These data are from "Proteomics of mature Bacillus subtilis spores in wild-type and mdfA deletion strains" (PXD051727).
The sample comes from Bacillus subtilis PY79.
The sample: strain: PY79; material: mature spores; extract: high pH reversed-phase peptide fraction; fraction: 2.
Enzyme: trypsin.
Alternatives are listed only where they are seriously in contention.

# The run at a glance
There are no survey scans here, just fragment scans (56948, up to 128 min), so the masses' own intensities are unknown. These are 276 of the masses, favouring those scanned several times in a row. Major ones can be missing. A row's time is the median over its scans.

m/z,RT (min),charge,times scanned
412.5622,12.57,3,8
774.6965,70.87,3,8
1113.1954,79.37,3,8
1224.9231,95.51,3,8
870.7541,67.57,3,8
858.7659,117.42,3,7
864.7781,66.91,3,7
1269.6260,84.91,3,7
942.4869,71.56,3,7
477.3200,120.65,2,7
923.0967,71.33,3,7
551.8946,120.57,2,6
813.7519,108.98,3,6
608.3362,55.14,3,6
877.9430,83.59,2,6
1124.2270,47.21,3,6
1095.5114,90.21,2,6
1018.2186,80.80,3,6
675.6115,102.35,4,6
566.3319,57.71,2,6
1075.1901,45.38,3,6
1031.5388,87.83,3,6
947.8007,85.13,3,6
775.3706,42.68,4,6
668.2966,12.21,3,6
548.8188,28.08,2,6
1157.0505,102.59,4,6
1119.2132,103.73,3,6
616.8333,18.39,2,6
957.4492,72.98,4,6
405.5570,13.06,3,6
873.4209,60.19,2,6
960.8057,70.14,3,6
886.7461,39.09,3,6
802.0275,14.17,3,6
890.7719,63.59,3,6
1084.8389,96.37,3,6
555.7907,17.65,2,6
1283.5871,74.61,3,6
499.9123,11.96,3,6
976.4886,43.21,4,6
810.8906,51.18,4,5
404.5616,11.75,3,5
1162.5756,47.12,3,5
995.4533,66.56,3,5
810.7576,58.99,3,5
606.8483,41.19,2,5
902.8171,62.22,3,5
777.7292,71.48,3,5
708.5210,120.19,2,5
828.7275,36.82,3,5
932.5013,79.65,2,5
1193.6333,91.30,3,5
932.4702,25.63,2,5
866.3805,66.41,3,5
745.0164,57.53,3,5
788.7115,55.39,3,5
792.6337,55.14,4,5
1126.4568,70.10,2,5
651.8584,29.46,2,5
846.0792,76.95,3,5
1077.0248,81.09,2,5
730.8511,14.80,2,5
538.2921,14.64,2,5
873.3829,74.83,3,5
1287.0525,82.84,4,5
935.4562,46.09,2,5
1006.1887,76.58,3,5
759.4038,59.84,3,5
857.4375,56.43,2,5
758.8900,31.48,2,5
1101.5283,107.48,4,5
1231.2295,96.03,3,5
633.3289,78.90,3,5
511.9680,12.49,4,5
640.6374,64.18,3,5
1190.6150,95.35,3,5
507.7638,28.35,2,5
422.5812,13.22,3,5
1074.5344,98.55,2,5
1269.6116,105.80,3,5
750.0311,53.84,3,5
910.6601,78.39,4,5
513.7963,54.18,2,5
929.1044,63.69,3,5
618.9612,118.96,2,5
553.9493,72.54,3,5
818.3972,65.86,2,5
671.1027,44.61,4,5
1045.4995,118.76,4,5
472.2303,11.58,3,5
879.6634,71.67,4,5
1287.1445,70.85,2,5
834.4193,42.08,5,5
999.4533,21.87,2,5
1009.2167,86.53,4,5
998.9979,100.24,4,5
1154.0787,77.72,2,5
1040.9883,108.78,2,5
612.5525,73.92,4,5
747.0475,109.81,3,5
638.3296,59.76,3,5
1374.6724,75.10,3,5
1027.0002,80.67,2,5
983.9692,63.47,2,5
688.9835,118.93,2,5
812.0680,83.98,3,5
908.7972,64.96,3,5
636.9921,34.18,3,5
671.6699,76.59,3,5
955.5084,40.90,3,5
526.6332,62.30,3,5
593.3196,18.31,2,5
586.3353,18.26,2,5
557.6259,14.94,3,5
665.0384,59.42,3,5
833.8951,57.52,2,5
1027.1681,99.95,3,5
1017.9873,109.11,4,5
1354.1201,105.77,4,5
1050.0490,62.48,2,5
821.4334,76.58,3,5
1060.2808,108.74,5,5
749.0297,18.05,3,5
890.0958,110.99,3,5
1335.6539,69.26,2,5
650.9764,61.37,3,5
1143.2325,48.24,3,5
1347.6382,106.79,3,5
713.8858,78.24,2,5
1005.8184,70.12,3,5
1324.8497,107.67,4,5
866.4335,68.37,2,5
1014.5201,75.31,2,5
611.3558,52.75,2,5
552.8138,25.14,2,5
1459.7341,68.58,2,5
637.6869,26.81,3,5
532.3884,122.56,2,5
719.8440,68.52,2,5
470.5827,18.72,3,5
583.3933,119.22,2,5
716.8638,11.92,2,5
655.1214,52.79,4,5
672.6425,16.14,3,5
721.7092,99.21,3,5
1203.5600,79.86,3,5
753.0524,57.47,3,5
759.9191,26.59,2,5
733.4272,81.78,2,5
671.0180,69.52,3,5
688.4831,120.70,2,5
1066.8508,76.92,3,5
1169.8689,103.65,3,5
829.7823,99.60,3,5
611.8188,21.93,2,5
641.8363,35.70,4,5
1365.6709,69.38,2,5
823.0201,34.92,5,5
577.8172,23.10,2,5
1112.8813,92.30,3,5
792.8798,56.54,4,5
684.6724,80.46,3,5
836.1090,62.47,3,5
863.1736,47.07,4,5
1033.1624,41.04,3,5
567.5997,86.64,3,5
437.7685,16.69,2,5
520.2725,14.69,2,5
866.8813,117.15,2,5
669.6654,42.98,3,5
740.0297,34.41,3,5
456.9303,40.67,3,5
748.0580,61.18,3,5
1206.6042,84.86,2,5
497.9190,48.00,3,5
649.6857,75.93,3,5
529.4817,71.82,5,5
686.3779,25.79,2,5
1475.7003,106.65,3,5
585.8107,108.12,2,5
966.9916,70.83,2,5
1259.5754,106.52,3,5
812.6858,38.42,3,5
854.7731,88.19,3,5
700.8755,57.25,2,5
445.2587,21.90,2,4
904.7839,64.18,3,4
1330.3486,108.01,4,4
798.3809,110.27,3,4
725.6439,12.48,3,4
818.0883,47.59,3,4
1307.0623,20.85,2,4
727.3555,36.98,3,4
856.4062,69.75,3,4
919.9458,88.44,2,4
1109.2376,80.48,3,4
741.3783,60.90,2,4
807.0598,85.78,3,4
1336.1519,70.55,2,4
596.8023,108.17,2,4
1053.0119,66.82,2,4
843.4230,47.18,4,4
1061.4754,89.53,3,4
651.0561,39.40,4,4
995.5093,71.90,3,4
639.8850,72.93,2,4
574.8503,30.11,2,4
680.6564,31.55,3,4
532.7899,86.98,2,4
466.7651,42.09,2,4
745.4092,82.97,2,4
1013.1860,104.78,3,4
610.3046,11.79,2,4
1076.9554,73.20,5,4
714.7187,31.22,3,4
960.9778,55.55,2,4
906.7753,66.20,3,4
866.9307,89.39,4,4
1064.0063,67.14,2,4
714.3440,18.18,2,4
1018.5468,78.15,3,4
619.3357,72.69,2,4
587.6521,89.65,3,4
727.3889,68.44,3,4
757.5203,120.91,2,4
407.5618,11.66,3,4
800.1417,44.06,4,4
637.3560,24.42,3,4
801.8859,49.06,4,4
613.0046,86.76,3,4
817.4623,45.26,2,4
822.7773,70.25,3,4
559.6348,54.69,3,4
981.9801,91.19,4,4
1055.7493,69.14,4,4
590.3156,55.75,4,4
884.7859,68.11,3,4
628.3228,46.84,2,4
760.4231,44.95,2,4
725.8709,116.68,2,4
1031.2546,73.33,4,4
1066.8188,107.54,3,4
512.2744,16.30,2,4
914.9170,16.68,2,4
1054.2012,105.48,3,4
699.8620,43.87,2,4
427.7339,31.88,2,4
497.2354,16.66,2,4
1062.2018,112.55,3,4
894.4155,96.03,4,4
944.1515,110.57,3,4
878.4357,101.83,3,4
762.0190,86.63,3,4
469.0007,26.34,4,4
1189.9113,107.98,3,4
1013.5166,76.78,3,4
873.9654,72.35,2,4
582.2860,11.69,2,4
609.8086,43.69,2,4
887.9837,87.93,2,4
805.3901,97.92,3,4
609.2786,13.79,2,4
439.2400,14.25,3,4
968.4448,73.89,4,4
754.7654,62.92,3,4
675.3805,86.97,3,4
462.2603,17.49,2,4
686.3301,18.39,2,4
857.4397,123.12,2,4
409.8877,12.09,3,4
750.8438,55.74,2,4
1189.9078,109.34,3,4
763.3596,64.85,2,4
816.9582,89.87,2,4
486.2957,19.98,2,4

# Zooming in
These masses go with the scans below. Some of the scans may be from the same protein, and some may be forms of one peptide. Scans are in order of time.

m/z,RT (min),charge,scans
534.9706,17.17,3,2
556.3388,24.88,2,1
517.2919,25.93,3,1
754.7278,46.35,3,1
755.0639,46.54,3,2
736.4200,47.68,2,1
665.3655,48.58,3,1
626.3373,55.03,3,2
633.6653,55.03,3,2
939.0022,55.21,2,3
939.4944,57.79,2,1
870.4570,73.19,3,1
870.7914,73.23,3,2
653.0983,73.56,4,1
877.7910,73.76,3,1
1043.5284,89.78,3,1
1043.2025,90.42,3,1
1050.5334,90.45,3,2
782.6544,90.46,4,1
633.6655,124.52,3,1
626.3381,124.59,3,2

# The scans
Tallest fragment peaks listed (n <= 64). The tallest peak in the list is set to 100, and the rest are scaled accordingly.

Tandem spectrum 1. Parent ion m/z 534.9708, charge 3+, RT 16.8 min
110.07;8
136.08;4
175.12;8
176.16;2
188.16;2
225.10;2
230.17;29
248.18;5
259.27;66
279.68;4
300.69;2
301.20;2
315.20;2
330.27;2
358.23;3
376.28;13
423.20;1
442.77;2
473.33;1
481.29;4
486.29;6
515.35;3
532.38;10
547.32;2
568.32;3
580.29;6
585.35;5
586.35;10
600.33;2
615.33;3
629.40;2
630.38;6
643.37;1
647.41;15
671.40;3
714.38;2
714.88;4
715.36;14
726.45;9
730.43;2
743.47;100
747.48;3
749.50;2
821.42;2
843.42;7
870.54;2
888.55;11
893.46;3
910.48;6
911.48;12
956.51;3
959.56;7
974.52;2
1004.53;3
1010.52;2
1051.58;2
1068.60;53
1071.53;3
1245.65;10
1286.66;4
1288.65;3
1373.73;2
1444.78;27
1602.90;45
Peak labels:
376.28 y1 +K(+229.16)
532.38 y2 +R
647.41 y3 +N(+0.98)
888.55 y5 +QL
358.23 b1 +(+229.16)-Q
486.29 b2 +Q
600.33 b3 +N
715.36 b4 +D
843.42 b5 +Q
956.51 b6 +L
1071.53 b7 +N(+0.98)
515.35 y2-NH3
629.40 y3-H2O
630.38 y3-NH3
743.47 y4-NH3
1602.90 precursor
230.17 intact tag
Candidate sequences: {"(+229.16)-QQNDQLN(+0.98)RK(+229.16)": "99%"}
From: Probable spore germination lipoprotein YlaJ (ylaJ, O07634)

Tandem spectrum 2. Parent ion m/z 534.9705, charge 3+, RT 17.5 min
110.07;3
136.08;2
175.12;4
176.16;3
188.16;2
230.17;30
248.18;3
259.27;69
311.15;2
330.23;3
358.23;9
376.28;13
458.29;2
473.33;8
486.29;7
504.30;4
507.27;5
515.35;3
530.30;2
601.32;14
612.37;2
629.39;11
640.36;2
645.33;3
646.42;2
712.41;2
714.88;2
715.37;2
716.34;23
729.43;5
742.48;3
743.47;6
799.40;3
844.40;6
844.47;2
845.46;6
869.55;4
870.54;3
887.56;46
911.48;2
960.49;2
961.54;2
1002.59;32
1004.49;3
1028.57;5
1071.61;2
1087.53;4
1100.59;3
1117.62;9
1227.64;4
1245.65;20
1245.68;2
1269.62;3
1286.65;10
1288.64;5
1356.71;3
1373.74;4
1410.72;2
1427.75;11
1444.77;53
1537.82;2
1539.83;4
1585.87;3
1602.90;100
The same precursor as scan 1. A modification may sit on another residue here, which would move the fragments between the two sites. The peaks in common include scan 1's b1, b2 and y1.
Peak labels:
376.28 y1 +K(+229.16)
646.42 y3 +NR
887.56 y5 +QL
1002.59 y6 +D
1117.62 y7 +N(+0.98)
1245.68 y8 +Q
358.23 b1 +(+229.16)-Q
486.29 b2 +Q
601.32 b3 +N(+0.98)
716.34 b4 +D
844.40 b5 +Q
1227.64 b8 +LNR
515.35 y2-NH3
629.39 y3-NH3
742.48 y4-NH3
870.54 y5-NH3
1100.59 y7-NH3
330.23 a1
458.29 a2
1602.90 precursor
230.17 intact tag
Candidate sequences: {"(+229.16)-QQN(+0.98)DQLNRK(+229.16)": "99%"}
From: Probable spore germination lipoprotein YlaJ (ylaJ, O07634)

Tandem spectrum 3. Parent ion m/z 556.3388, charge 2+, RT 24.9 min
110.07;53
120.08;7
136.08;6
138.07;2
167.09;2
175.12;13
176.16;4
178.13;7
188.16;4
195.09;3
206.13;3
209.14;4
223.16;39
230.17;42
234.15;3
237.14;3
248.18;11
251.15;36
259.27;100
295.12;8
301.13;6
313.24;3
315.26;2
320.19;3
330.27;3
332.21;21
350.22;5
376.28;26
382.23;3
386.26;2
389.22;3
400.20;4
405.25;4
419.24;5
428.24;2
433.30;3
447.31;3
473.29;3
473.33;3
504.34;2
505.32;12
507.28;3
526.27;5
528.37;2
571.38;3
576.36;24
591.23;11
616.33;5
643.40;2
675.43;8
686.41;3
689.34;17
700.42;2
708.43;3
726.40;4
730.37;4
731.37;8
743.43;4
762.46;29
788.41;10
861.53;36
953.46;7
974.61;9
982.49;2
Peak labels:
376.28 y1 +K(+229.16)
505.32 y2 +E
576.36 y3 +A
675.43 y4 +V
762.46 y5 +S
861.53 y6 +V
974.61 y7 +L
251.15 b2 +HL
350.22 b3 +V
332.21 b3-H2O
419.24 b4-H2O
223.16 a2
110.07 imm. H
230.17 intact tag
Candidate sequences: {"HLVSVAEK(+229.16)": "99%"}
From: Probable spore germination lipoprotein YlaJ (ylaJ, O07634)

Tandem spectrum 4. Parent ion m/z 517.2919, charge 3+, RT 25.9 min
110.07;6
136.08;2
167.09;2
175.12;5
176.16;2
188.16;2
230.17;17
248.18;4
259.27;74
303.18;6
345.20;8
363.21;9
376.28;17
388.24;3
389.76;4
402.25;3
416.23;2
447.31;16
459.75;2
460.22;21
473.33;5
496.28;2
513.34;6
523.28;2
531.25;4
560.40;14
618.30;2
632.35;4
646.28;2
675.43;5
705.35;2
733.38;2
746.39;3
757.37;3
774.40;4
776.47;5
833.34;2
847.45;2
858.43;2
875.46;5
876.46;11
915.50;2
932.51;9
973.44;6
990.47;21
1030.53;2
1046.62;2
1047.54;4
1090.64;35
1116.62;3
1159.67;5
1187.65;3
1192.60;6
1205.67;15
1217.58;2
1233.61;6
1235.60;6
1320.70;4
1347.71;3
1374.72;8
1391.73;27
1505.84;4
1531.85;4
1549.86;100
Peak labels:
376.28 y1 +K(+229.16)
447.31 y2 +A
560.40 y3 +I
675.43 y4 +D
776.47 y5 +T
1090.64 y8 +GTR
1205.67 y9 +N(+0.98)
345.20 b1 +(+229.16)-D
460.22 b2 +N(+0.98)
618.30 b4 +GT
774.40 b5 +R
990.47 b7 +TD
1187.65 y9-H2O
757.37 b5-NH3
973.44 b7-NH3
1549.86 precursor
230.17 intact tag
Candidate sequences: {"(+229.16)-DN(+0.98)GTRTDIAK(+229.16)": "99%"}
From: Probable spore germination lipoprotein YlaJ (ylaJ, O07634)

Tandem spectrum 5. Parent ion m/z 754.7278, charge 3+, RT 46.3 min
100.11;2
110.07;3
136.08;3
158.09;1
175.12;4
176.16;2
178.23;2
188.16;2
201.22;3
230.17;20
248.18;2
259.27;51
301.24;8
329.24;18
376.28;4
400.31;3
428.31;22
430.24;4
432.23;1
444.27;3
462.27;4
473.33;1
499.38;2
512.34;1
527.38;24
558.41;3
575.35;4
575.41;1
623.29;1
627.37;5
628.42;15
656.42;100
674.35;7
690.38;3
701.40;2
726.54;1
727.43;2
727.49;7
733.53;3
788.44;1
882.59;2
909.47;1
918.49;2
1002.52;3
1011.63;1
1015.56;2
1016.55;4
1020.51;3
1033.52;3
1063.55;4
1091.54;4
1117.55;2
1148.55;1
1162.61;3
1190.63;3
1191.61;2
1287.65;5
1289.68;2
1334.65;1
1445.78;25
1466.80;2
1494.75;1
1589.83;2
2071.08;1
Peak labels:
175.12 y1 +R
462.27 y4 +TVS
674.35 y6 +PD
1020.51 b7
1091.54 b8 +A
1289.68 b10 +VV
158.09 y1-NH3
1063.55 a8
136.08 imm. Y
230.17 intact tag
Candidate sequences: {"(+229.16)-NDRYGANAVVIADPDTVSR": "90%"}
From: Probable spore germination lipoprotein YlaJ (ylaJ, O07634)

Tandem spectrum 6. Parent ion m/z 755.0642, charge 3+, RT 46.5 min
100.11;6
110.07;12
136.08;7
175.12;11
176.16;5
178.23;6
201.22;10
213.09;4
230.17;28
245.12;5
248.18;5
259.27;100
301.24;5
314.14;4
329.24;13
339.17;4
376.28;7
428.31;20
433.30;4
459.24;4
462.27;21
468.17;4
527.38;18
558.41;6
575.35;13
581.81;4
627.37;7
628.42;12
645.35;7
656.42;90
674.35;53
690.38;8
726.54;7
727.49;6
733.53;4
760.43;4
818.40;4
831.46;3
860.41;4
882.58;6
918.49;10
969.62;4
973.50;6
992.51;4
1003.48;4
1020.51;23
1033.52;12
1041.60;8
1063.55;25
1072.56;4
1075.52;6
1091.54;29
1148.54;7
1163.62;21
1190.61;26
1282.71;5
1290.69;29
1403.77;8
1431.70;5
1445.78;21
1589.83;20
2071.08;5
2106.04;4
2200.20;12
Peak labels:
175.12 y1 +R
462.27 y4 +TVS
674.35 y6 +PD
860.41 y8 +AD
973.50 y9 +I
1072.56 y10 +V
459.24 b2 +(+229.16)-ND
1020.51 b7
1091.54 b8 +A
1190.61 b9 +V
645.35 b10++ +V
245.12 y2-NH3
818.40 b5-NH3
1003.48 b7-NH3
992.51 b17-NH3++
1063.55 a8
314.14 PDT internal
136.08 imm. Y
230.17 intact tag
Candidate sequences: {"(+229.16)-NDRYGANAVVIADPDTVSR at M+1": "99%"}
From: Probable spore germination lipoprotein YlaJ (ylaJ, O07634)

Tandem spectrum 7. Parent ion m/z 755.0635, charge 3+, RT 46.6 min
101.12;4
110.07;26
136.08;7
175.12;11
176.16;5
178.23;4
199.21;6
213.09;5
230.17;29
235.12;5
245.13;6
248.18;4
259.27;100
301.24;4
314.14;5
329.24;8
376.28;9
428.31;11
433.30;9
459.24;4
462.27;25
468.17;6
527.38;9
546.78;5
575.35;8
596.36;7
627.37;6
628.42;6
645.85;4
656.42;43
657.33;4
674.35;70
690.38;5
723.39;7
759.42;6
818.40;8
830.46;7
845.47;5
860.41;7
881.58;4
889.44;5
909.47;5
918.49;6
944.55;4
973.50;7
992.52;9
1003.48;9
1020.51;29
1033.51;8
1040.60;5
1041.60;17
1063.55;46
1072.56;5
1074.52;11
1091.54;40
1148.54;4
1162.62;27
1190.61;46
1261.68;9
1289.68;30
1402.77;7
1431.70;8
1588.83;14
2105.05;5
Peak labels:
175.12 y1 +R
462.27 y4 +TVS
674.35 y6 +PD
860.41 y8 +AD
973.50 y9 +I
1072.56 y10 +V
459.24 b2 +(+229.16)-ND
1020.51 b7
1091.54 b8 +A
1190.61 b9 +V
1289.68 b10 +V
1402.77 b11 +I
1588.83 b13 +AD
245.13 y2-NH3
657.33 y6-NH3
818.40 b5-NH3
889.44 b6-NH3
1003.48 b7-NH3
1074.52 b8-NH3
992.52 a7
1063.55 a8
1162.62 a9
1261.68 a10
213.09 DP internal
314.14 PDT internal
136.08 imm. Y
230.17 intact tag
Candidate sequences: {"(+229.16)-NDRYGANAVVIADPDTVSR at M+1": "99%"}
From: Probable spore germination lipoprotein YlaJ (ylaJ, O07634)

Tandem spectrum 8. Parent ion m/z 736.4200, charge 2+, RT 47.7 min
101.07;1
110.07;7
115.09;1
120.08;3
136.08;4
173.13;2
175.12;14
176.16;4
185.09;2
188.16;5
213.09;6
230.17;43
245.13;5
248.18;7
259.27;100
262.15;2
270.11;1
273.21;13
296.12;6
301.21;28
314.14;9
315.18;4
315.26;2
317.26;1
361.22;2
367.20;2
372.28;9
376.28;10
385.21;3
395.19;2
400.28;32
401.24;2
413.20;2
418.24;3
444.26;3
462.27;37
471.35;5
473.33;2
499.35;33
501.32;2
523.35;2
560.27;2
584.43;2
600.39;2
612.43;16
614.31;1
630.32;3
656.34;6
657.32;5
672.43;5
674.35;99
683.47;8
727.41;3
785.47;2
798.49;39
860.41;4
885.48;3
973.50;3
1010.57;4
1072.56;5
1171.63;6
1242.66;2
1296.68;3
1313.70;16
Compared with scan 5, the neutral mass is about 790.34 Da lighter. Recurring here: scan 5's y1, y4 and y6. Moved by the same mass: that scan's b8 to 301.21 (b1 here), b10 to 499.35 (b3 here).
Peak labels:
175.12 y1 +R
262.15 y2 +S
361.22 y3 +V
462.27 y4 +T
674.35 y6 +PD
395.19 y7++ +D
860.41 y8 +A
973.50 y9 +I
1072.56 y10 +V
1171.63 y11 +V
301.21 b1 +(+229.16)-A
400.28 b2 +V
499.35 b3 +V
612.43 b4 +I
683.47 b5 +A
798.49 b6 +D
1010.57 b8 +PD
245.13 y2-NH3
444.26 y4-H2O
560.27 y5-NH3
656.34 y6-H2O
657.32 y6-NH3
273.21 a1
372.28 a2
471.35 a3
584.43 a4
727.41 precursor-H2O++
185.09 DP-CO internal
213.09 DP internal
296.12 PDT-H2O internal
314.14 PDT internal
413.20 PDTV internal
230.17 intact tag
Candidate sequences: {"(+229.16)-AVVIADPDTVSR": "99%"}
From: Probable spore germination lipoprotein YlaJ (ylaJ, O07634)

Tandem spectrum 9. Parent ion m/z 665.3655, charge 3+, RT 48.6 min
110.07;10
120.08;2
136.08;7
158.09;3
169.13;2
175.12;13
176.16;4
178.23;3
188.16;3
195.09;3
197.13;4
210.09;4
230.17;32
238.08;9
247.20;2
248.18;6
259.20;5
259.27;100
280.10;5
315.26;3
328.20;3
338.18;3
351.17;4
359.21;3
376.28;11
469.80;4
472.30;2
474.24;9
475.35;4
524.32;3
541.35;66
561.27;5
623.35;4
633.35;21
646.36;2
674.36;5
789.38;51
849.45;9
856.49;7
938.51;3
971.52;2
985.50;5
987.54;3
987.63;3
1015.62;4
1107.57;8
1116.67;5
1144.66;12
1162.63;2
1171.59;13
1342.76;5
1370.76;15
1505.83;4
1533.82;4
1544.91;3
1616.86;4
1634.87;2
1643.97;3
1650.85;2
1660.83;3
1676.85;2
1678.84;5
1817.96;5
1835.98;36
Peak labels:
175.12 y1 +R
623.35 y5
849.45 y7 +PE
1650.85 y12
472.30 b2 +(+229.16)-LE
1015.62 b5 +K(+229.16)GE
1144.66 b6 +E
1370.76 b8 +PE
1533.82 b9 +Y
1634.87 b10 +T
158.09 y1-NH3
1616.86 b10-H2O
315.26 a1
987.63 a5
1116.67 a6
1342.76 a8
1505.83 a9
136.08 imm. Y
230.17 intact tag
Candidate sequences: {"(+229.16)-LEK(+229.16)GEEPEYTALR at M+1": "65%", "anything else": "35%"}
From: ADP-ribose pyrophosphatase (nudF, P54570), if the peptide is right

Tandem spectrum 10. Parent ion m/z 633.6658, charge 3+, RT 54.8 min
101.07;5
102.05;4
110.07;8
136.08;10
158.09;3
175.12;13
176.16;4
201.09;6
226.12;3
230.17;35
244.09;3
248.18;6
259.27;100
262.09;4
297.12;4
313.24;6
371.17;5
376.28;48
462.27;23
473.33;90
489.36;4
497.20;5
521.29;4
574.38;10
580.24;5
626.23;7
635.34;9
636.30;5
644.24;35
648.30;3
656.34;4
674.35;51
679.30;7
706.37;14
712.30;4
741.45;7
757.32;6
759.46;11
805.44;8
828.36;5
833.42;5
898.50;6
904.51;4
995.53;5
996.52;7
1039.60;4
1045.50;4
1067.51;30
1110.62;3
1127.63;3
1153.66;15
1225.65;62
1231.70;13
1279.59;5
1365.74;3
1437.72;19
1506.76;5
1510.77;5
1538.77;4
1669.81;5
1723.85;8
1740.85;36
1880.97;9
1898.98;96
Peak labels: -
Candidate sequences: no confident match

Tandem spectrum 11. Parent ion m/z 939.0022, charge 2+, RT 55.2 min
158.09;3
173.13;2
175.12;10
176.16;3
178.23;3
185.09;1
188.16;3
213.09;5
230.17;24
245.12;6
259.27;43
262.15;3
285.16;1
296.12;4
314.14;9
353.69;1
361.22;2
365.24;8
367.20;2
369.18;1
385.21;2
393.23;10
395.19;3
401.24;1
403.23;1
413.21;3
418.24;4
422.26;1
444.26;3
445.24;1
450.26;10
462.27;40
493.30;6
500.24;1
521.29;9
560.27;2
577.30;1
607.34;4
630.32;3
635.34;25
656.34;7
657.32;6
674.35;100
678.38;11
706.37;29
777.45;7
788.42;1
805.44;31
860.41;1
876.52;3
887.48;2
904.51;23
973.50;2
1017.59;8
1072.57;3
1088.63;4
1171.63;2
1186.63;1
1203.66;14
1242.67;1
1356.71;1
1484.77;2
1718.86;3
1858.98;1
Against scan 5, this peptide measures about 385.17 Da lighter. The peaks in common include scan 5's y1, y4 and y6. Moved by the same mass: that scan's b7 to 635.34 (b4 here), b8 to 706.37 (b5 here), b10 to 904.51 (b7 here).
Peak labels:
175.12 y1 +R
262.15 y2 +S
361.22 y3 +V
462.27 y4 +T
577.30 y5 +D
674.35 y6 +P
860.41 y8 +AD
973.50 y9 +I
1072.57 y10 +V
1171.63 y11 +V
1242.67 y12 +A
1356.71 y13 +N
1484.77 y15 +GA
393.23 b1 +(+229.16)-Y
450.26 b2 +G
521.29 b3 +A
635.34 b4 +N
706.37 b5 +A
805.44 b6 +V
904.51 b7 +V
1017.59 b8 +I
1088.63 b9 +A
1203.66 b10 +D
158.09 y1-NH3
245.12 y2-NH3
444.26 y4-H2O
445.24 y4-NH3
560.27 y5-NH3
656.34 y6-H2O
657.32 y6-NH3
788.42 b6-NH3
887.48 b7-NH3
1186.63 b10-NH3
365.24 a1
422.26 a2
493.30 a3
607.34 a4
678.38 a5
777.45 a6
876.52 a7
185.09 DP-CO internal
213.09 DP internal
285.16 NAV internal
296.12 PDT-H2O internal
314.14 PDT internal
413.21 PDTV internal
500.24 PDTVS internal
230.17 intact tag
Candidate sequences: {"(+229.16)-YGANAVVIADPDTVSR": "99%"}
From: Probable spore germination lipoprotein YlaJ (ylaJ, O07634)

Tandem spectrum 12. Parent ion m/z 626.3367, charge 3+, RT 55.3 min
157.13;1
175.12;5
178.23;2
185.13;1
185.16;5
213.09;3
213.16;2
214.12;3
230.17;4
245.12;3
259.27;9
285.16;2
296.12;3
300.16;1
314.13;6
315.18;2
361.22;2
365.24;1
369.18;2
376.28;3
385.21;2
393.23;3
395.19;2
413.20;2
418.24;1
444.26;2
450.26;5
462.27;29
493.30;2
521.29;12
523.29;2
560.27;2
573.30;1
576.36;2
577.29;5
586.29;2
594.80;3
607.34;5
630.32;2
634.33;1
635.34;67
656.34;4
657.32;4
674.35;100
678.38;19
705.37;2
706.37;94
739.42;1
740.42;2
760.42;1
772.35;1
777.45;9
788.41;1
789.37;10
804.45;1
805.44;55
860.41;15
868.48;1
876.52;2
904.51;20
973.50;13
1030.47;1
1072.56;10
Same neutral mass as scan 11, in a different charge state and at about the same time. Shared peaks include scan 11's y1, y3, y4, y5, y6, y8, y9 and y10.
Peak labels:
175.12 y1 +R
361.22 y3 +VS
462.27 y4 +T
577.29 y5 +D
674.35 y6 +P
789.37 y7 +D
395.19 y7++
860.41 y8 +A
973.50 y9 +I
1072.56 y10 +V
393.23 b1 +(+229.16)-Y
450.26 b2 +G
521.29 b3 +A
635.34 b4 +N
706.37 b5 +A
805.44 b6 +V
904.51 b7 +V
245.12 y2-NH3
444.26 y4-H2O
560.27 y5-NH3
656.34 y6-H2O
657.32 y6-NH3
772.35 y7-NH3
705.37 y14-H2O++
788.41 b6-NH3
365.24 a1
493.30 a3
607.34 a4
678.38 a5
777.45 a6
876.52 a7
157.13 IA-CO internal
185.13 IA internal
185.16 VI-CO internal
213.09 DP internal
213.16 VI internal
285.16 NAV internal
296.12 PDT-H2O internal
300.16 IAD internal
314.13 PDT internal
413.20 PDTV internal
230.17 intact tag
Candidate sequences: {"(+229.16)-YGANAVVIADPDTVSR": "99%"}
From: Probable spore germination lipoprotein YlaJ (ylaJ, O07634)

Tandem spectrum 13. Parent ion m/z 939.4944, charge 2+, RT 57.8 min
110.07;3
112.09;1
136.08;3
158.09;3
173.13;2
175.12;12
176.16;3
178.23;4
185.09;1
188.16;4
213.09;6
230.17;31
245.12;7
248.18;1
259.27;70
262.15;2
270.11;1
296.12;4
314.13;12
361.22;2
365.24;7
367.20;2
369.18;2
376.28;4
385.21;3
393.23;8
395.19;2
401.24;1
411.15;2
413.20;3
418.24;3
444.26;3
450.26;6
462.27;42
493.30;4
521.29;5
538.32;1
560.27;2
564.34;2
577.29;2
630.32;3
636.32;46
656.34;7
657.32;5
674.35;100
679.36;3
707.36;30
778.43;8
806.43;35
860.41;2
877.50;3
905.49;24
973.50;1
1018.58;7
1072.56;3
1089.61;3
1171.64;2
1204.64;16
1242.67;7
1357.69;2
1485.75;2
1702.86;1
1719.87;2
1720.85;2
Relative to scan 11, the neutral mass is about 0.98 Da heavier. The peaks in common include scan 11's y4, y5, y6, y8, y9, y10, y11 and y12. Moved by the same mass: that scan's b4 to 636.32, b5 to 707.36, b6 to 806.43, b7 to 905.49, b8 to 1018.58.
Peak labels:
175.12 y1 +R
262.15 y2 +S
361.22 y3 +V
462.27 y4 +T
577.29 y5 +D
674.35 y6 +P
860.41 y8 +AD
973.50 y9 +I
1072.56 y10 +V
1171.64 y11 +V
1242.67 y12 +A
1357.69 y13 +N(+0.98)
1485.75 y15 +GA
393.23 b1 +(+229.16)-Y
450.26 b2 +G
521.29 b3 +A
636.32 b4 +N(+0.98)
707.36 b5 +A
806.43 b6 +V
905.49 b7 +V
1018.58 b8 +I
1089.61 b9 +A
1204.64 b10 +D
158.09 y1-NH3
245.12 y2-NH3
444.26 y4-H2O
560.27 y5-NH3
656.34 y6-H2O
657.32 y6-NH3
365.24 a1
493.30 a3
679.36 a5
778.43 a6
877.50 a7
185.09 DP-CO internal
213.09 DP internal
296.12 PDT-H2O internal
314.13 PDT internal
385.21 N(+0.98)AVV internal
413.20 PDTV internal
112.09 imm. R-NH3
136.08 imm. Y
230.17 intact tag
Candidate sequences: {"(+229.16)-YGAN(+0.98)AVVIADPDTVSR": "99%"}
From: Probable spore germination lipoprotein YlaJ (ylaJ, O07634)

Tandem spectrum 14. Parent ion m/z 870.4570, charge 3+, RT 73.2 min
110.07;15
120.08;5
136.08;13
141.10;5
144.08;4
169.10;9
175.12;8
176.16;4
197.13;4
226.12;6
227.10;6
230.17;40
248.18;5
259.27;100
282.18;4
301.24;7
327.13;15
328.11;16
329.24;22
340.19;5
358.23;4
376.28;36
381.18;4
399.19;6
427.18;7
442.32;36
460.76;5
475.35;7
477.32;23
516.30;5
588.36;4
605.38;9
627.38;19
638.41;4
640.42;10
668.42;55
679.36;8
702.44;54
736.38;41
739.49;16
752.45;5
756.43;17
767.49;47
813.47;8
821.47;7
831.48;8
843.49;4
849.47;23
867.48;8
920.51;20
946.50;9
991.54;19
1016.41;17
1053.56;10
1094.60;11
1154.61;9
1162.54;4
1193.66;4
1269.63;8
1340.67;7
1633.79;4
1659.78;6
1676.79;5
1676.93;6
Peak labels:
376.28 y1 +K(+229.16)
477.32 y2 +T
605.38 y3 +Q
702.44 y4 +P
831.48 y5 +E
946.50 y6 +D
329.24 b1 +(+229.16)-V
442.32 b2 +L
668.42 b4 +PE
767.49 b5 +V
588.36 y3-NH3
813.47 y5-H2O
301.24 a1
640.42 a4
739.49 a5
327.13 PND internal
340.19 LPE internal
230.17 intact tag
Candidate sequences: {"(+229.16)-VLPEVPNDVIDNEDEPQTK(+229.16)": "90%"}
From: Probable spore germination lipoprotein YlaJ (ylaJ, O07634)

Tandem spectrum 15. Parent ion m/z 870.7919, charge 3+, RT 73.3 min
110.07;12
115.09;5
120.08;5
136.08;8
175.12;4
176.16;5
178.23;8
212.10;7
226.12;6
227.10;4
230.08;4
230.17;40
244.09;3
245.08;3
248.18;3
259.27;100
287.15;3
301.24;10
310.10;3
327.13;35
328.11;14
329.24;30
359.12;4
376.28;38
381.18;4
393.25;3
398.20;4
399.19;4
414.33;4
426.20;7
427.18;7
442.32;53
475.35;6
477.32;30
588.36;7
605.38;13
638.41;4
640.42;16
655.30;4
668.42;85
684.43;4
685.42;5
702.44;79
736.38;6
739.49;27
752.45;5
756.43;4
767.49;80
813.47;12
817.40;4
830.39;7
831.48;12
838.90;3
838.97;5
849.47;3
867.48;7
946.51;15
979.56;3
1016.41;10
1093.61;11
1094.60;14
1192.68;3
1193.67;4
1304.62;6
Against scan 14, the neutral mass is about 1.00 Da heavier. Recurring here: scan 14's b4, b5, y1, y2, y3, y4, y5 and y6.
Peak labels:
376.28 y1 +K(+229.16)
477.32 y2 +T
605.38 y3 +Q
702.44 y4 +P
831.48 y5 +E
946.51 y6 +D
1304.62 y9 +DNE
329.24 b1 +(+229.16)-V
442.32 b2 +L
668.42 b4 +PE
767.49 b5 +V
979.56 b7 +PN(+0.98)
1094.60 b8 +D
1193.67 b9 +V
588.36 y3-NH3
684.43 y4-H2O
813.47 y5-H2O
301.24 a1
414.33 a2
640.42 a4
739.49 a5
226.12 PQ internal
227.10 PE internal
230.08 DN internal
244.09 NE internal
245.08 ED internal
328.11 PN(+0.98)D internal
359.12 DNE internal
427.18 VPN(+0.98)D internal
655.30 PN(+0.98)DVID internal
230.17 intact tag
Candidate sequences: {"(+229.16)-VLPEVPN(+0.98)DVIDNEDEPQTK(+229.16)": "90%", "(+229.16)-VLPEVPNDVIDNEDEPQTK(+229.16) at M+1": "5%"}
The 1 Da shift has two readings: isotope or deamidation.
From: Probable spore germination lipoprotein YlaJ (ylaJ, O07634)

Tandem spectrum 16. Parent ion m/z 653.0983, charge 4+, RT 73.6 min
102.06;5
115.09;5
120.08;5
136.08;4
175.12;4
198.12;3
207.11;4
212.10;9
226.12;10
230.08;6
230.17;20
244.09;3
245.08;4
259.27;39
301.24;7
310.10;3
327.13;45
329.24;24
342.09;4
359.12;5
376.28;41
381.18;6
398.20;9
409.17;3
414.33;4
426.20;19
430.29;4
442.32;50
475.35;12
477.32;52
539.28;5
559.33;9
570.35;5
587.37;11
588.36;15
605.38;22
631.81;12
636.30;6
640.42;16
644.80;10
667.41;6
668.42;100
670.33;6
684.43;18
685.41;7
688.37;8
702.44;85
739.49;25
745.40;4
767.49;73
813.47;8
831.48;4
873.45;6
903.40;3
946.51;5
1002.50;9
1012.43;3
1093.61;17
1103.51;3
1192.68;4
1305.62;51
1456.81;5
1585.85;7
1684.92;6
Same neutral mass as scan 14, in a different charge state and at about the same time. Recurring here: that scan's b4, b5, y1, y2, y3, y4, y5 and y6.
Peak labels:
376.28 y1 +K(+229.16)
477.32 y2 +T
605.38 y3 +Q
702.44 y4 +P
831.48 y5 +E
946.51 y6 +D
329.24 b1 +(+229.16)-V
442.32 b2 +L
668.42 b4 +PE
767.49 b5 +V
1093.61 b8 +PND
1192.68 b9 +V
587.37 y3-H2O
588.36 y3-NH3
684.43 y4-H2O
685.41 y4-NH3
813.47 y5-H2O
301.24 a1
414.33 a2
640.42 a4
739.49 a5
198.12 PQ-CO internal
212.10 PN internal
226.12 PQ internal
230.08 ND internal
244.09 NE internal
245.08 ED internal
327.13 PND internal
359.12 DNE internal
426.20 VPND internal
539.28 PNDVI internal
102.06 imm. E
230.17 intact tag
Candidate sequences: {"(+229.16)-VLPEVPNDVIDNEDEPQTK(+229.16)": "99%"}
From: Probable spore germination lipoprotein YlaJ (ylaJ, O07634)

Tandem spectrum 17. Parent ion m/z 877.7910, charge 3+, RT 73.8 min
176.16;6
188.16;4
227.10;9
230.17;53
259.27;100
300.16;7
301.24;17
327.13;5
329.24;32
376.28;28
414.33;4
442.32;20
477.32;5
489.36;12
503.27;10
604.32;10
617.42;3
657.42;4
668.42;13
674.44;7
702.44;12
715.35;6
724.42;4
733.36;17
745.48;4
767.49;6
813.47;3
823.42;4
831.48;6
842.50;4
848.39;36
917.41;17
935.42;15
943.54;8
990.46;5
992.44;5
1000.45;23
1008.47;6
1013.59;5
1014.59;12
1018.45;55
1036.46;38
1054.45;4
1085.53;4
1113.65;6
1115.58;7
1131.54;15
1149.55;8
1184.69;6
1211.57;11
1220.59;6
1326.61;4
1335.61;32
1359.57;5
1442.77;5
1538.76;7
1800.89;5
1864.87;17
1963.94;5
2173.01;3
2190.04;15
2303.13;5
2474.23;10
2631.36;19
Relative to scan 16, this peptide measures about 21.99 Da heavier. The peaks in common include that scan's b1, b2, b4, b5, y1, y2, y4 and y5.
Peak labels:
376.28 y1 +K(+229.16)
477.32 y2 +T
702.44 y4 +PQ
831.48 y5 +E
1326.61 y9
1538.76 y11 +VI
1864.87 y14 +PND
1963.94 y15 +V
2190.04 y17 +PE
2303.13 y18 +L
329.24 b1 +(+229.16)-V
442.32 b2 +L
668.42 b4 +PE
767.49 b5 +V
1442.77 b11
1800.89 b14 +NED
813.47 y5-H2O
2173.01 y17-NH3
301.24 a1
414.33 a2
2631.36 precursor
327.13 PND internal
230.17 intact tag
Candidate sequences: {"(+229.16)-VLPEVPNDVIDNEDEPQTK(+229.16) and a sodium ion in place of a proton (+21.982 Da), position not fixed by the fragments": "90%"}
From: Probable spore germination lipoprotein YlaJ (ylaJ, O07634)

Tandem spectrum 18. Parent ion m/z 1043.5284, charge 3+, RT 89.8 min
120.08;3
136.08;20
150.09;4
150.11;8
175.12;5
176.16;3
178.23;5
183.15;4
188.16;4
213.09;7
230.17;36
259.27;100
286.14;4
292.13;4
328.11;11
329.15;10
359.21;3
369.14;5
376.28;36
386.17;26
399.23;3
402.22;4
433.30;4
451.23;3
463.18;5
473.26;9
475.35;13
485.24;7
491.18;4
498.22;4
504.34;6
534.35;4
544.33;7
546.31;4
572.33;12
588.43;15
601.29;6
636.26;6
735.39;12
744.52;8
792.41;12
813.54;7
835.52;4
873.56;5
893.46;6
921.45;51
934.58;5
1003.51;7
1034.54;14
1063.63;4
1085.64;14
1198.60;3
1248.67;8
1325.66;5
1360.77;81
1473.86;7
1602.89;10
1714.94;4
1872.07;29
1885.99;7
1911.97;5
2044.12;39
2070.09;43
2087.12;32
Peak labels:
376.28 y1 +K(+229.16)
475.35 y2 +V
588.43 y3 +I
744.52 y5 +GV
873.56 y6 +E
1085.64 y8 +PD
359.21 b1 +(+229.16)-E
473.26 b2 +N
572.33 b3 +V
735.39 b4 +Y
792.41 b5 +G
921.45 b6 +E
1034.54 b7 +I
1325.66 b9 +YQ
893.46 y14-H2O++
544.33 a3
286.14 EGV internal
328.11 DPN(+0.98) internal
399.23 EGVI internal
491.18 PN(+0.98)DY internal
498.22 PDEGV internal
136.08 imm. Y
230.17 intact tag
Candidate sequences: {"(+229.16)-ENVYGEIYQLDPN(+0.98)DYPDEGVIVK(+229.16)": "75%", "(+229.16)-ENVYGEIYQLDPNDYPDEGVIVK(+229.16) at M+1": "10%"}
The 1 Da shift has two readings: isotope or deamidation.
From: Ribosomal protein L11 methyltransferase (prmA, P54460)

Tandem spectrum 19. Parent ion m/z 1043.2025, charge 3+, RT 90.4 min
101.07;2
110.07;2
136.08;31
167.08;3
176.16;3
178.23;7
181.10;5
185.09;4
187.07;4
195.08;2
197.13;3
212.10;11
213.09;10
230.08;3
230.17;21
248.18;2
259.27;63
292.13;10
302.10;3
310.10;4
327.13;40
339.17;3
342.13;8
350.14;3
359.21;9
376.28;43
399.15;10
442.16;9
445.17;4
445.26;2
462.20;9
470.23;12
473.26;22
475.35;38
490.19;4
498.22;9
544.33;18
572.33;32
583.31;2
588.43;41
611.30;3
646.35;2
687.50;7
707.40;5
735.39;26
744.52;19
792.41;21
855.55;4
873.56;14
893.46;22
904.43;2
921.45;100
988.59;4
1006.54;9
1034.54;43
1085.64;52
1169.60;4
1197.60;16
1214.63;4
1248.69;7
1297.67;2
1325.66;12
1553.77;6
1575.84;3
Peak labels:
376.28 y1 +K(+229.16)
475.35 y2 +V
588.43 y3 +I
687.50 y4 +V
744.52 y5 +G
873.56 y6 +E
988.59 y7 +D
1085.64 y8 +P
359.21 b1 +(+229.16)-E
473.26 b2 +N
572.33 b3 +V
735.39 b4 +Y
792.41 b5 +G
921.45 b6 +E
1034.54 b7 +I
1197.60 b8 +Y
1325.66 b9 +Q
1553.77 b11 +LD
855.55 y6-H2O
893.46 y14-NH3++
904.43 b6-NH3
445.26 a2
544.33 a3
707.40 a4
1006.54 a7
1169.60 a8
1297.67 a9
185.09 DP-CO internal
187.07 GE internal
212.10 PN internal
213.09 DP internal
230.08 ND internal
292.13 YQ internal
302.10 DEG internal
327.13 DPN internal
342.13 PDE internal
350.14 YGE internal
399.15 PDEG internal
442.16 DPND internal
490.19 PNDY internal
498.22 PDEGV internal
611.30 PDEGVI internal
101.07 imm. Q
136.08 imm. Y
230.17 intact tag
Candidate sequences: {"(+229.16)-ENVYGEIYQLDPNDYPDEGVIVK(+229.16)": "99%"}
From: Ribosomal protein L11 methyltransferase (prmA, P54460)

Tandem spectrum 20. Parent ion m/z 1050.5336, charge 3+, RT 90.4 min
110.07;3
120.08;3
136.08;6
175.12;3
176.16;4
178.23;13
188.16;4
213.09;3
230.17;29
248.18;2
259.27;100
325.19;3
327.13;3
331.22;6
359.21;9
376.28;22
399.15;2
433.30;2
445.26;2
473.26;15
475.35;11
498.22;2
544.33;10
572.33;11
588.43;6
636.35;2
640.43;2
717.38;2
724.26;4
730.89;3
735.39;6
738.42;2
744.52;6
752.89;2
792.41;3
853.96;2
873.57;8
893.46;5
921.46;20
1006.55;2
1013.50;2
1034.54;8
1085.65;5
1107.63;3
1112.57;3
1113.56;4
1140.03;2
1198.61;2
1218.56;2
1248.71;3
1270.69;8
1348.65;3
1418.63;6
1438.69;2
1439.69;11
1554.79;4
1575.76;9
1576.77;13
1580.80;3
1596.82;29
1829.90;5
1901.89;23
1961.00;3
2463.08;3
Relative to scan 19, the neutral mass is about 21.99 Da heavier. Shared peaks include that scan's b6, b7, y1, y2, y3, y5, y6 and y8.
Peak labels:
376.28 y1 +K(+229.16)
475.35 y2 +V
588.43 y3 +I
744.52 y5 +GV
873.57 y6 +E
1085.65 y8 +PD
1248.71 y9 +Y
1596.82 y12 +PND(+21.98)
359.21 b1 +(+229.16)-E
473.26 b2 +N
572.33 b3 +V
735.39 b4 +Y
792.41 b5 +G
921.46 b6 +E
1034.54 b7 +I
1901.89 b14
2463.08 b19
717.38 b4-H2O
331.22 a1
445.26 a2
544.33 a3
893.46 a6
1006.55 a7
213.09 DP internal
327.13 DPN internal
399.15 PDEG internal
498.22 PDEGV internal
724.26 PND(+21.98)YPD internal
136.08 imm. Y
230.17 intact tag
Candidate sequences: {"(+229.16)-ENVYGEIYQLDPNDYPDEGVIVK(+229.16) + a sodium ion in place of a proton (+21.982 Da) (site open)": "90%"}
From: Ribosomal protein L11 methyltransferase (prmA, P54460)

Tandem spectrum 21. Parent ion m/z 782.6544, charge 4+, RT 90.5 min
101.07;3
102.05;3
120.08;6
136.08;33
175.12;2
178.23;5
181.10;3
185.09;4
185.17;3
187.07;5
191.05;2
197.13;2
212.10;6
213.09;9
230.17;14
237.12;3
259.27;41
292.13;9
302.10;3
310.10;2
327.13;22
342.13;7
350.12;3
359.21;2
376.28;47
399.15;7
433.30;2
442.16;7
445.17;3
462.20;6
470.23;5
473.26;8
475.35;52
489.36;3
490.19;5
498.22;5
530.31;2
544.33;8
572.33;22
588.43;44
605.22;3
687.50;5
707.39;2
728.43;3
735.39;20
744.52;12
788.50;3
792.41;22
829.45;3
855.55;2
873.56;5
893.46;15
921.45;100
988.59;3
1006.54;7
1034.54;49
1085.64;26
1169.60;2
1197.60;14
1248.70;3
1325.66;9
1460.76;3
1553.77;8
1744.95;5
Same neutral mass as scan 19, at another charge and at about the same time. The peaks in common include scan 19's y1, y2, y3, y4, y5, y6, y7 and y8.
Peak labels:
376.28 y1 +K(+229.16)
475.35 y2 +V
588.43 y3 +I
687.50 y4 +V
744.52 y5 +G
873.56 y6 +E
988.59 y7 +D
1085.64 y8 +P
1248.70 y9 +Y
359.21 b1 +(+229.16)-E
473.26 b2 +N
572.33 b3 +V
735.39 b4 +Y
792.41 b5 +G
921.45 b6 +E
1034.54 b7 +I
1197.60 b8 +Y
1325.66 b9 +Q
1553.77 b11 +LD
855.55 y6-H2O
1460.76 y11-NH3
893.46 y14-NH3++
544.33 a3
707.39 a4
1006.54 a7
1169.60 a8
185.09 DP-CO internal
187.07 GE internal
212.10 PN internal
213.09 DP internal
292.13 YQ internal
302.10 DEG internal
327.13 DPN internal
342.13 PDE internal
399.15 PDEG internal
442.16 DPND internal
490.19 PNDY internal
498.22 PDEGV internal
101.07 imm. Q
102.05 imm. E
136.08 imm. Y
230.17 intact tag
Candidate sequences: {"(+229.16)-ENVYGEIYQLDPNDYPDEGVIVK(+229.16)": "99%"}
From: Ribosomal protein L11 methyltransferase (prmA, P54460)

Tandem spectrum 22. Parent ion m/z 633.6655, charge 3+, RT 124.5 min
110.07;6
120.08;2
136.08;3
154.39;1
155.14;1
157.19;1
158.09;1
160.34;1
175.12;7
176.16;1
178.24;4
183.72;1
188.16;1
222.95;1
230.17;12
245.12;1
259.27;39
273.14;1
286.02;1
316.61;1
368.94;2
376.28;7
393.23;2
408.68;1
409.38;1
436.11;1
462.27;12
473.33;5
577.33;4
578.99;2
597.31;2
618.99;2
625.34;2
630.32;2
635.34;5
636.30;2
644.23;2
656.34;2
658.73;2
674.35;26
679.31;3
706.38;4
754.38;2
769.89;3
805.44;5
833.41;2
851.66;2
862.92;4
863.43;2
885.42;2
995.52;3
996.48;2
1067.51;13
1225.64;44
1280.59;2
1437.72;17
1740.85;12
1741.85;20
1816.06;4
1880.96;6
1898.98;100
Peak labels:
175.12 y1 +R
462.27 y4 +TVS
674.35 y6 +PD
597.31 y11++
393.23 b1 +(+229.16)-Y
635.34 b4 +GAN
706.38 b5 +A
805.44 b6 +V
1225.64 b10
1437.72 b12 +PD
158.09 y1-NH3
245.12 y2-NH3
656.34 y6-H2O
1898.98 precursor
136.08 imm. Y
230.17 intact tag
Candidate sequences: {"(+229.16)-YGANAVVIADPDTVSR with a sodium ion in place of a proton (+21.982 Da) (unlocalised)": "40%", "anything else": "60%"}
From: Probable spore germination lipoprotein YlaJ (ylaJ, O07634), if the peptide is right

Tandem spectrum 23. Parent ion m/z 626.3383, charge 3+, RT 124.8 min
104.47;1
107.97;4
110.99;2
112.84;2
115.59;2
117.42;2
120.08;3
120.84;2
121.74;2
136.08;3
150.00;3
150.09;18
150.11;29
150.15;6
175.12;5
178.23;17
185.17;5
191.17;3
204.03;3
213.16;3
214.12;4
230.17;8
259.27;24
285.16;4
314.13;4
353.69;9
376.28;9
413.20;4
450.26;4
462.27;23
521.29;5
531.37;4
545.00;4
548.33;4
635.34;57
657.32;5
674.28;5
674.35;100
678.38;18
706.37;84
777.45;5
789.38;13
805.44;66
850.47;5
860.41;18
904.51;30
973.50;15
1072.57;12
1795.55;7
The same neutral mass as scan 11, at another charge, but 70 min later. Shared peaks include that scan's b6, b7, y1, y4, y6, y8, y9 and y10.
Peak labels:
175.12 y1 +R
462.27 y4 +TVS
674.35 y6 +PD
789.38 y7 +D
860.41 y8 +A
973.50 y9 +I
1072.57 y10 +V
450.26 b2 +(+229.16)-YG
521.29 b3 +A
635.34 b4 +N
706.37 b5 +A
805.44 b6 +V
904.51 b7 +V
657.32 y6-NH3
678.38 a5
777.45 a6
185.17 VI-CO internal
213.16 VI internal
285.16 NAV internal
314.13 PDT internal
413.20 PDTV internal
136.08 imm. Y
230.17 intact tag
Candidate sequences: {"(+229.16)-YGANAVVIADPDTVSR": "99%"}
From: Probable spore germination lipoprotein YlaJ (ylaJ, O07634)

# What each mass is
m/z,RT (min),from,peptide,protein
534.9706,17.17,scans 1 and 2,(+229.16)-QQNDQLN(+0.98)RK(+229.16),ylaJ
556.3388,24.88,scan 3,HLVSVAEK(+229.16),ylaJ
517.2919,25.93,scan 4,(+229.16)-DN(+0.98)GTRTDIAK(+229.16),ylaJ
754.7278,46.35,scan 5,(+229.16)-NDRYGANAVVIADPDTVSR,ylaJ
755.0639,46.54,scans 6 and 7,(+229.16)-NDRYGANAVVIADPDTVSR at M+1,ylaJ
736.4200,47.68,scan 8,(+229.16)-AVVIADPDTVSR,ylaJ
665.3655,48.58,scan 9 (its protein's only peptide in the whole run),(+229.16)-LEK(+229.16)GEEPEYTALR at M+1 (uncertain),"nudF, if the peptide is right (rests on one peptide)"
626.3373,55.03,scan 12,(+229.16)-YGANAVVIADPDTVSR,ylaJ
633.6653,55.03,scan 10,unknown,-
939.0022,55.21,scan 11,(+229.16)-YGANAVVIADPDTVSR,ylaJ
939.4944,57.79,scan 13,(+229.16)-YGAN(+0.98)AVVIADPDTVSR,ylaJ
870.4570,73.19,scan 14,(+229.16)-VLPEVPNDVIDNEDEPQTK(+229.16),ylaJ
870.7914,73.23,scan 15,(+229.16)-VLPEVPN(+0.98)DVIDNEDEPQTK(+229.16),ylaJ
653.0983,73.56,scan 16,(+229.16)-VLPEVPNDVIDNEDEPQTK(+229.16),ylaJ
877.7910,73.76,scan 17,(+229.16)-VLPEVPNDVIDNEDEPQTK(+229.16) with a sodium ion in place of a proton (+21.982 Da) (unlocalised),ylaJ
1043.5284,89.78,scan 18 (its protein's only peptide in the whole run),(+229.16)-ENVYGEIYQLDPN(+0.98)DYPDEGVIVK(+229.16) (uncertain),prmA (rests on one peptide)
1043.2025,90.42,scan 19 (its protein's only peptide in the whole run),(+229.16)-ENVYGEIYQLDPNDYPDEGVIVK(+229.16),prmA (rests on one peptide)
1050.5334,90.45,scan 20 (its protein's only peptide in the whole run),"(+229.16)-ENVYGEIYQLDPNDYPDEGVIVK(+229.16) plus a sodium ion in place of a proton (+21.982 Da), site not determined",prmA (rests on one peptide)
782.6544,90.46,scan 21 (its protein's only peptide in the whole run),(+229.16)-ENVYGEIYQLDPNDYPDEGVIVK(+229.16),prmA (rests on one peptide)
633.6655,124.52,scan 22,"(+229.16)-YGANAVVIADPDTVSR, carrying a sodium ion in place of a proton (+21.982 Da) at an undetermined site (only a guess)","ylaJ, if the peptide is right"
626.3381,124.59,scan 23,(+229.16)-YGANAVVIADPDTVSR,ylaJ

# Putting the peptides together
- Scans 1, 2, 3, 4, 5, 6, 7, 8, 11, 12, 13, 14, 15, 16, 17 and 23: 7 peptides of Probable spore germination lipoprotein YlaJ (ylaJ, O07634). These scans cover residues 52-69, 113-131 and 159-186 of its 209 residues. Scan 22 may belong here too.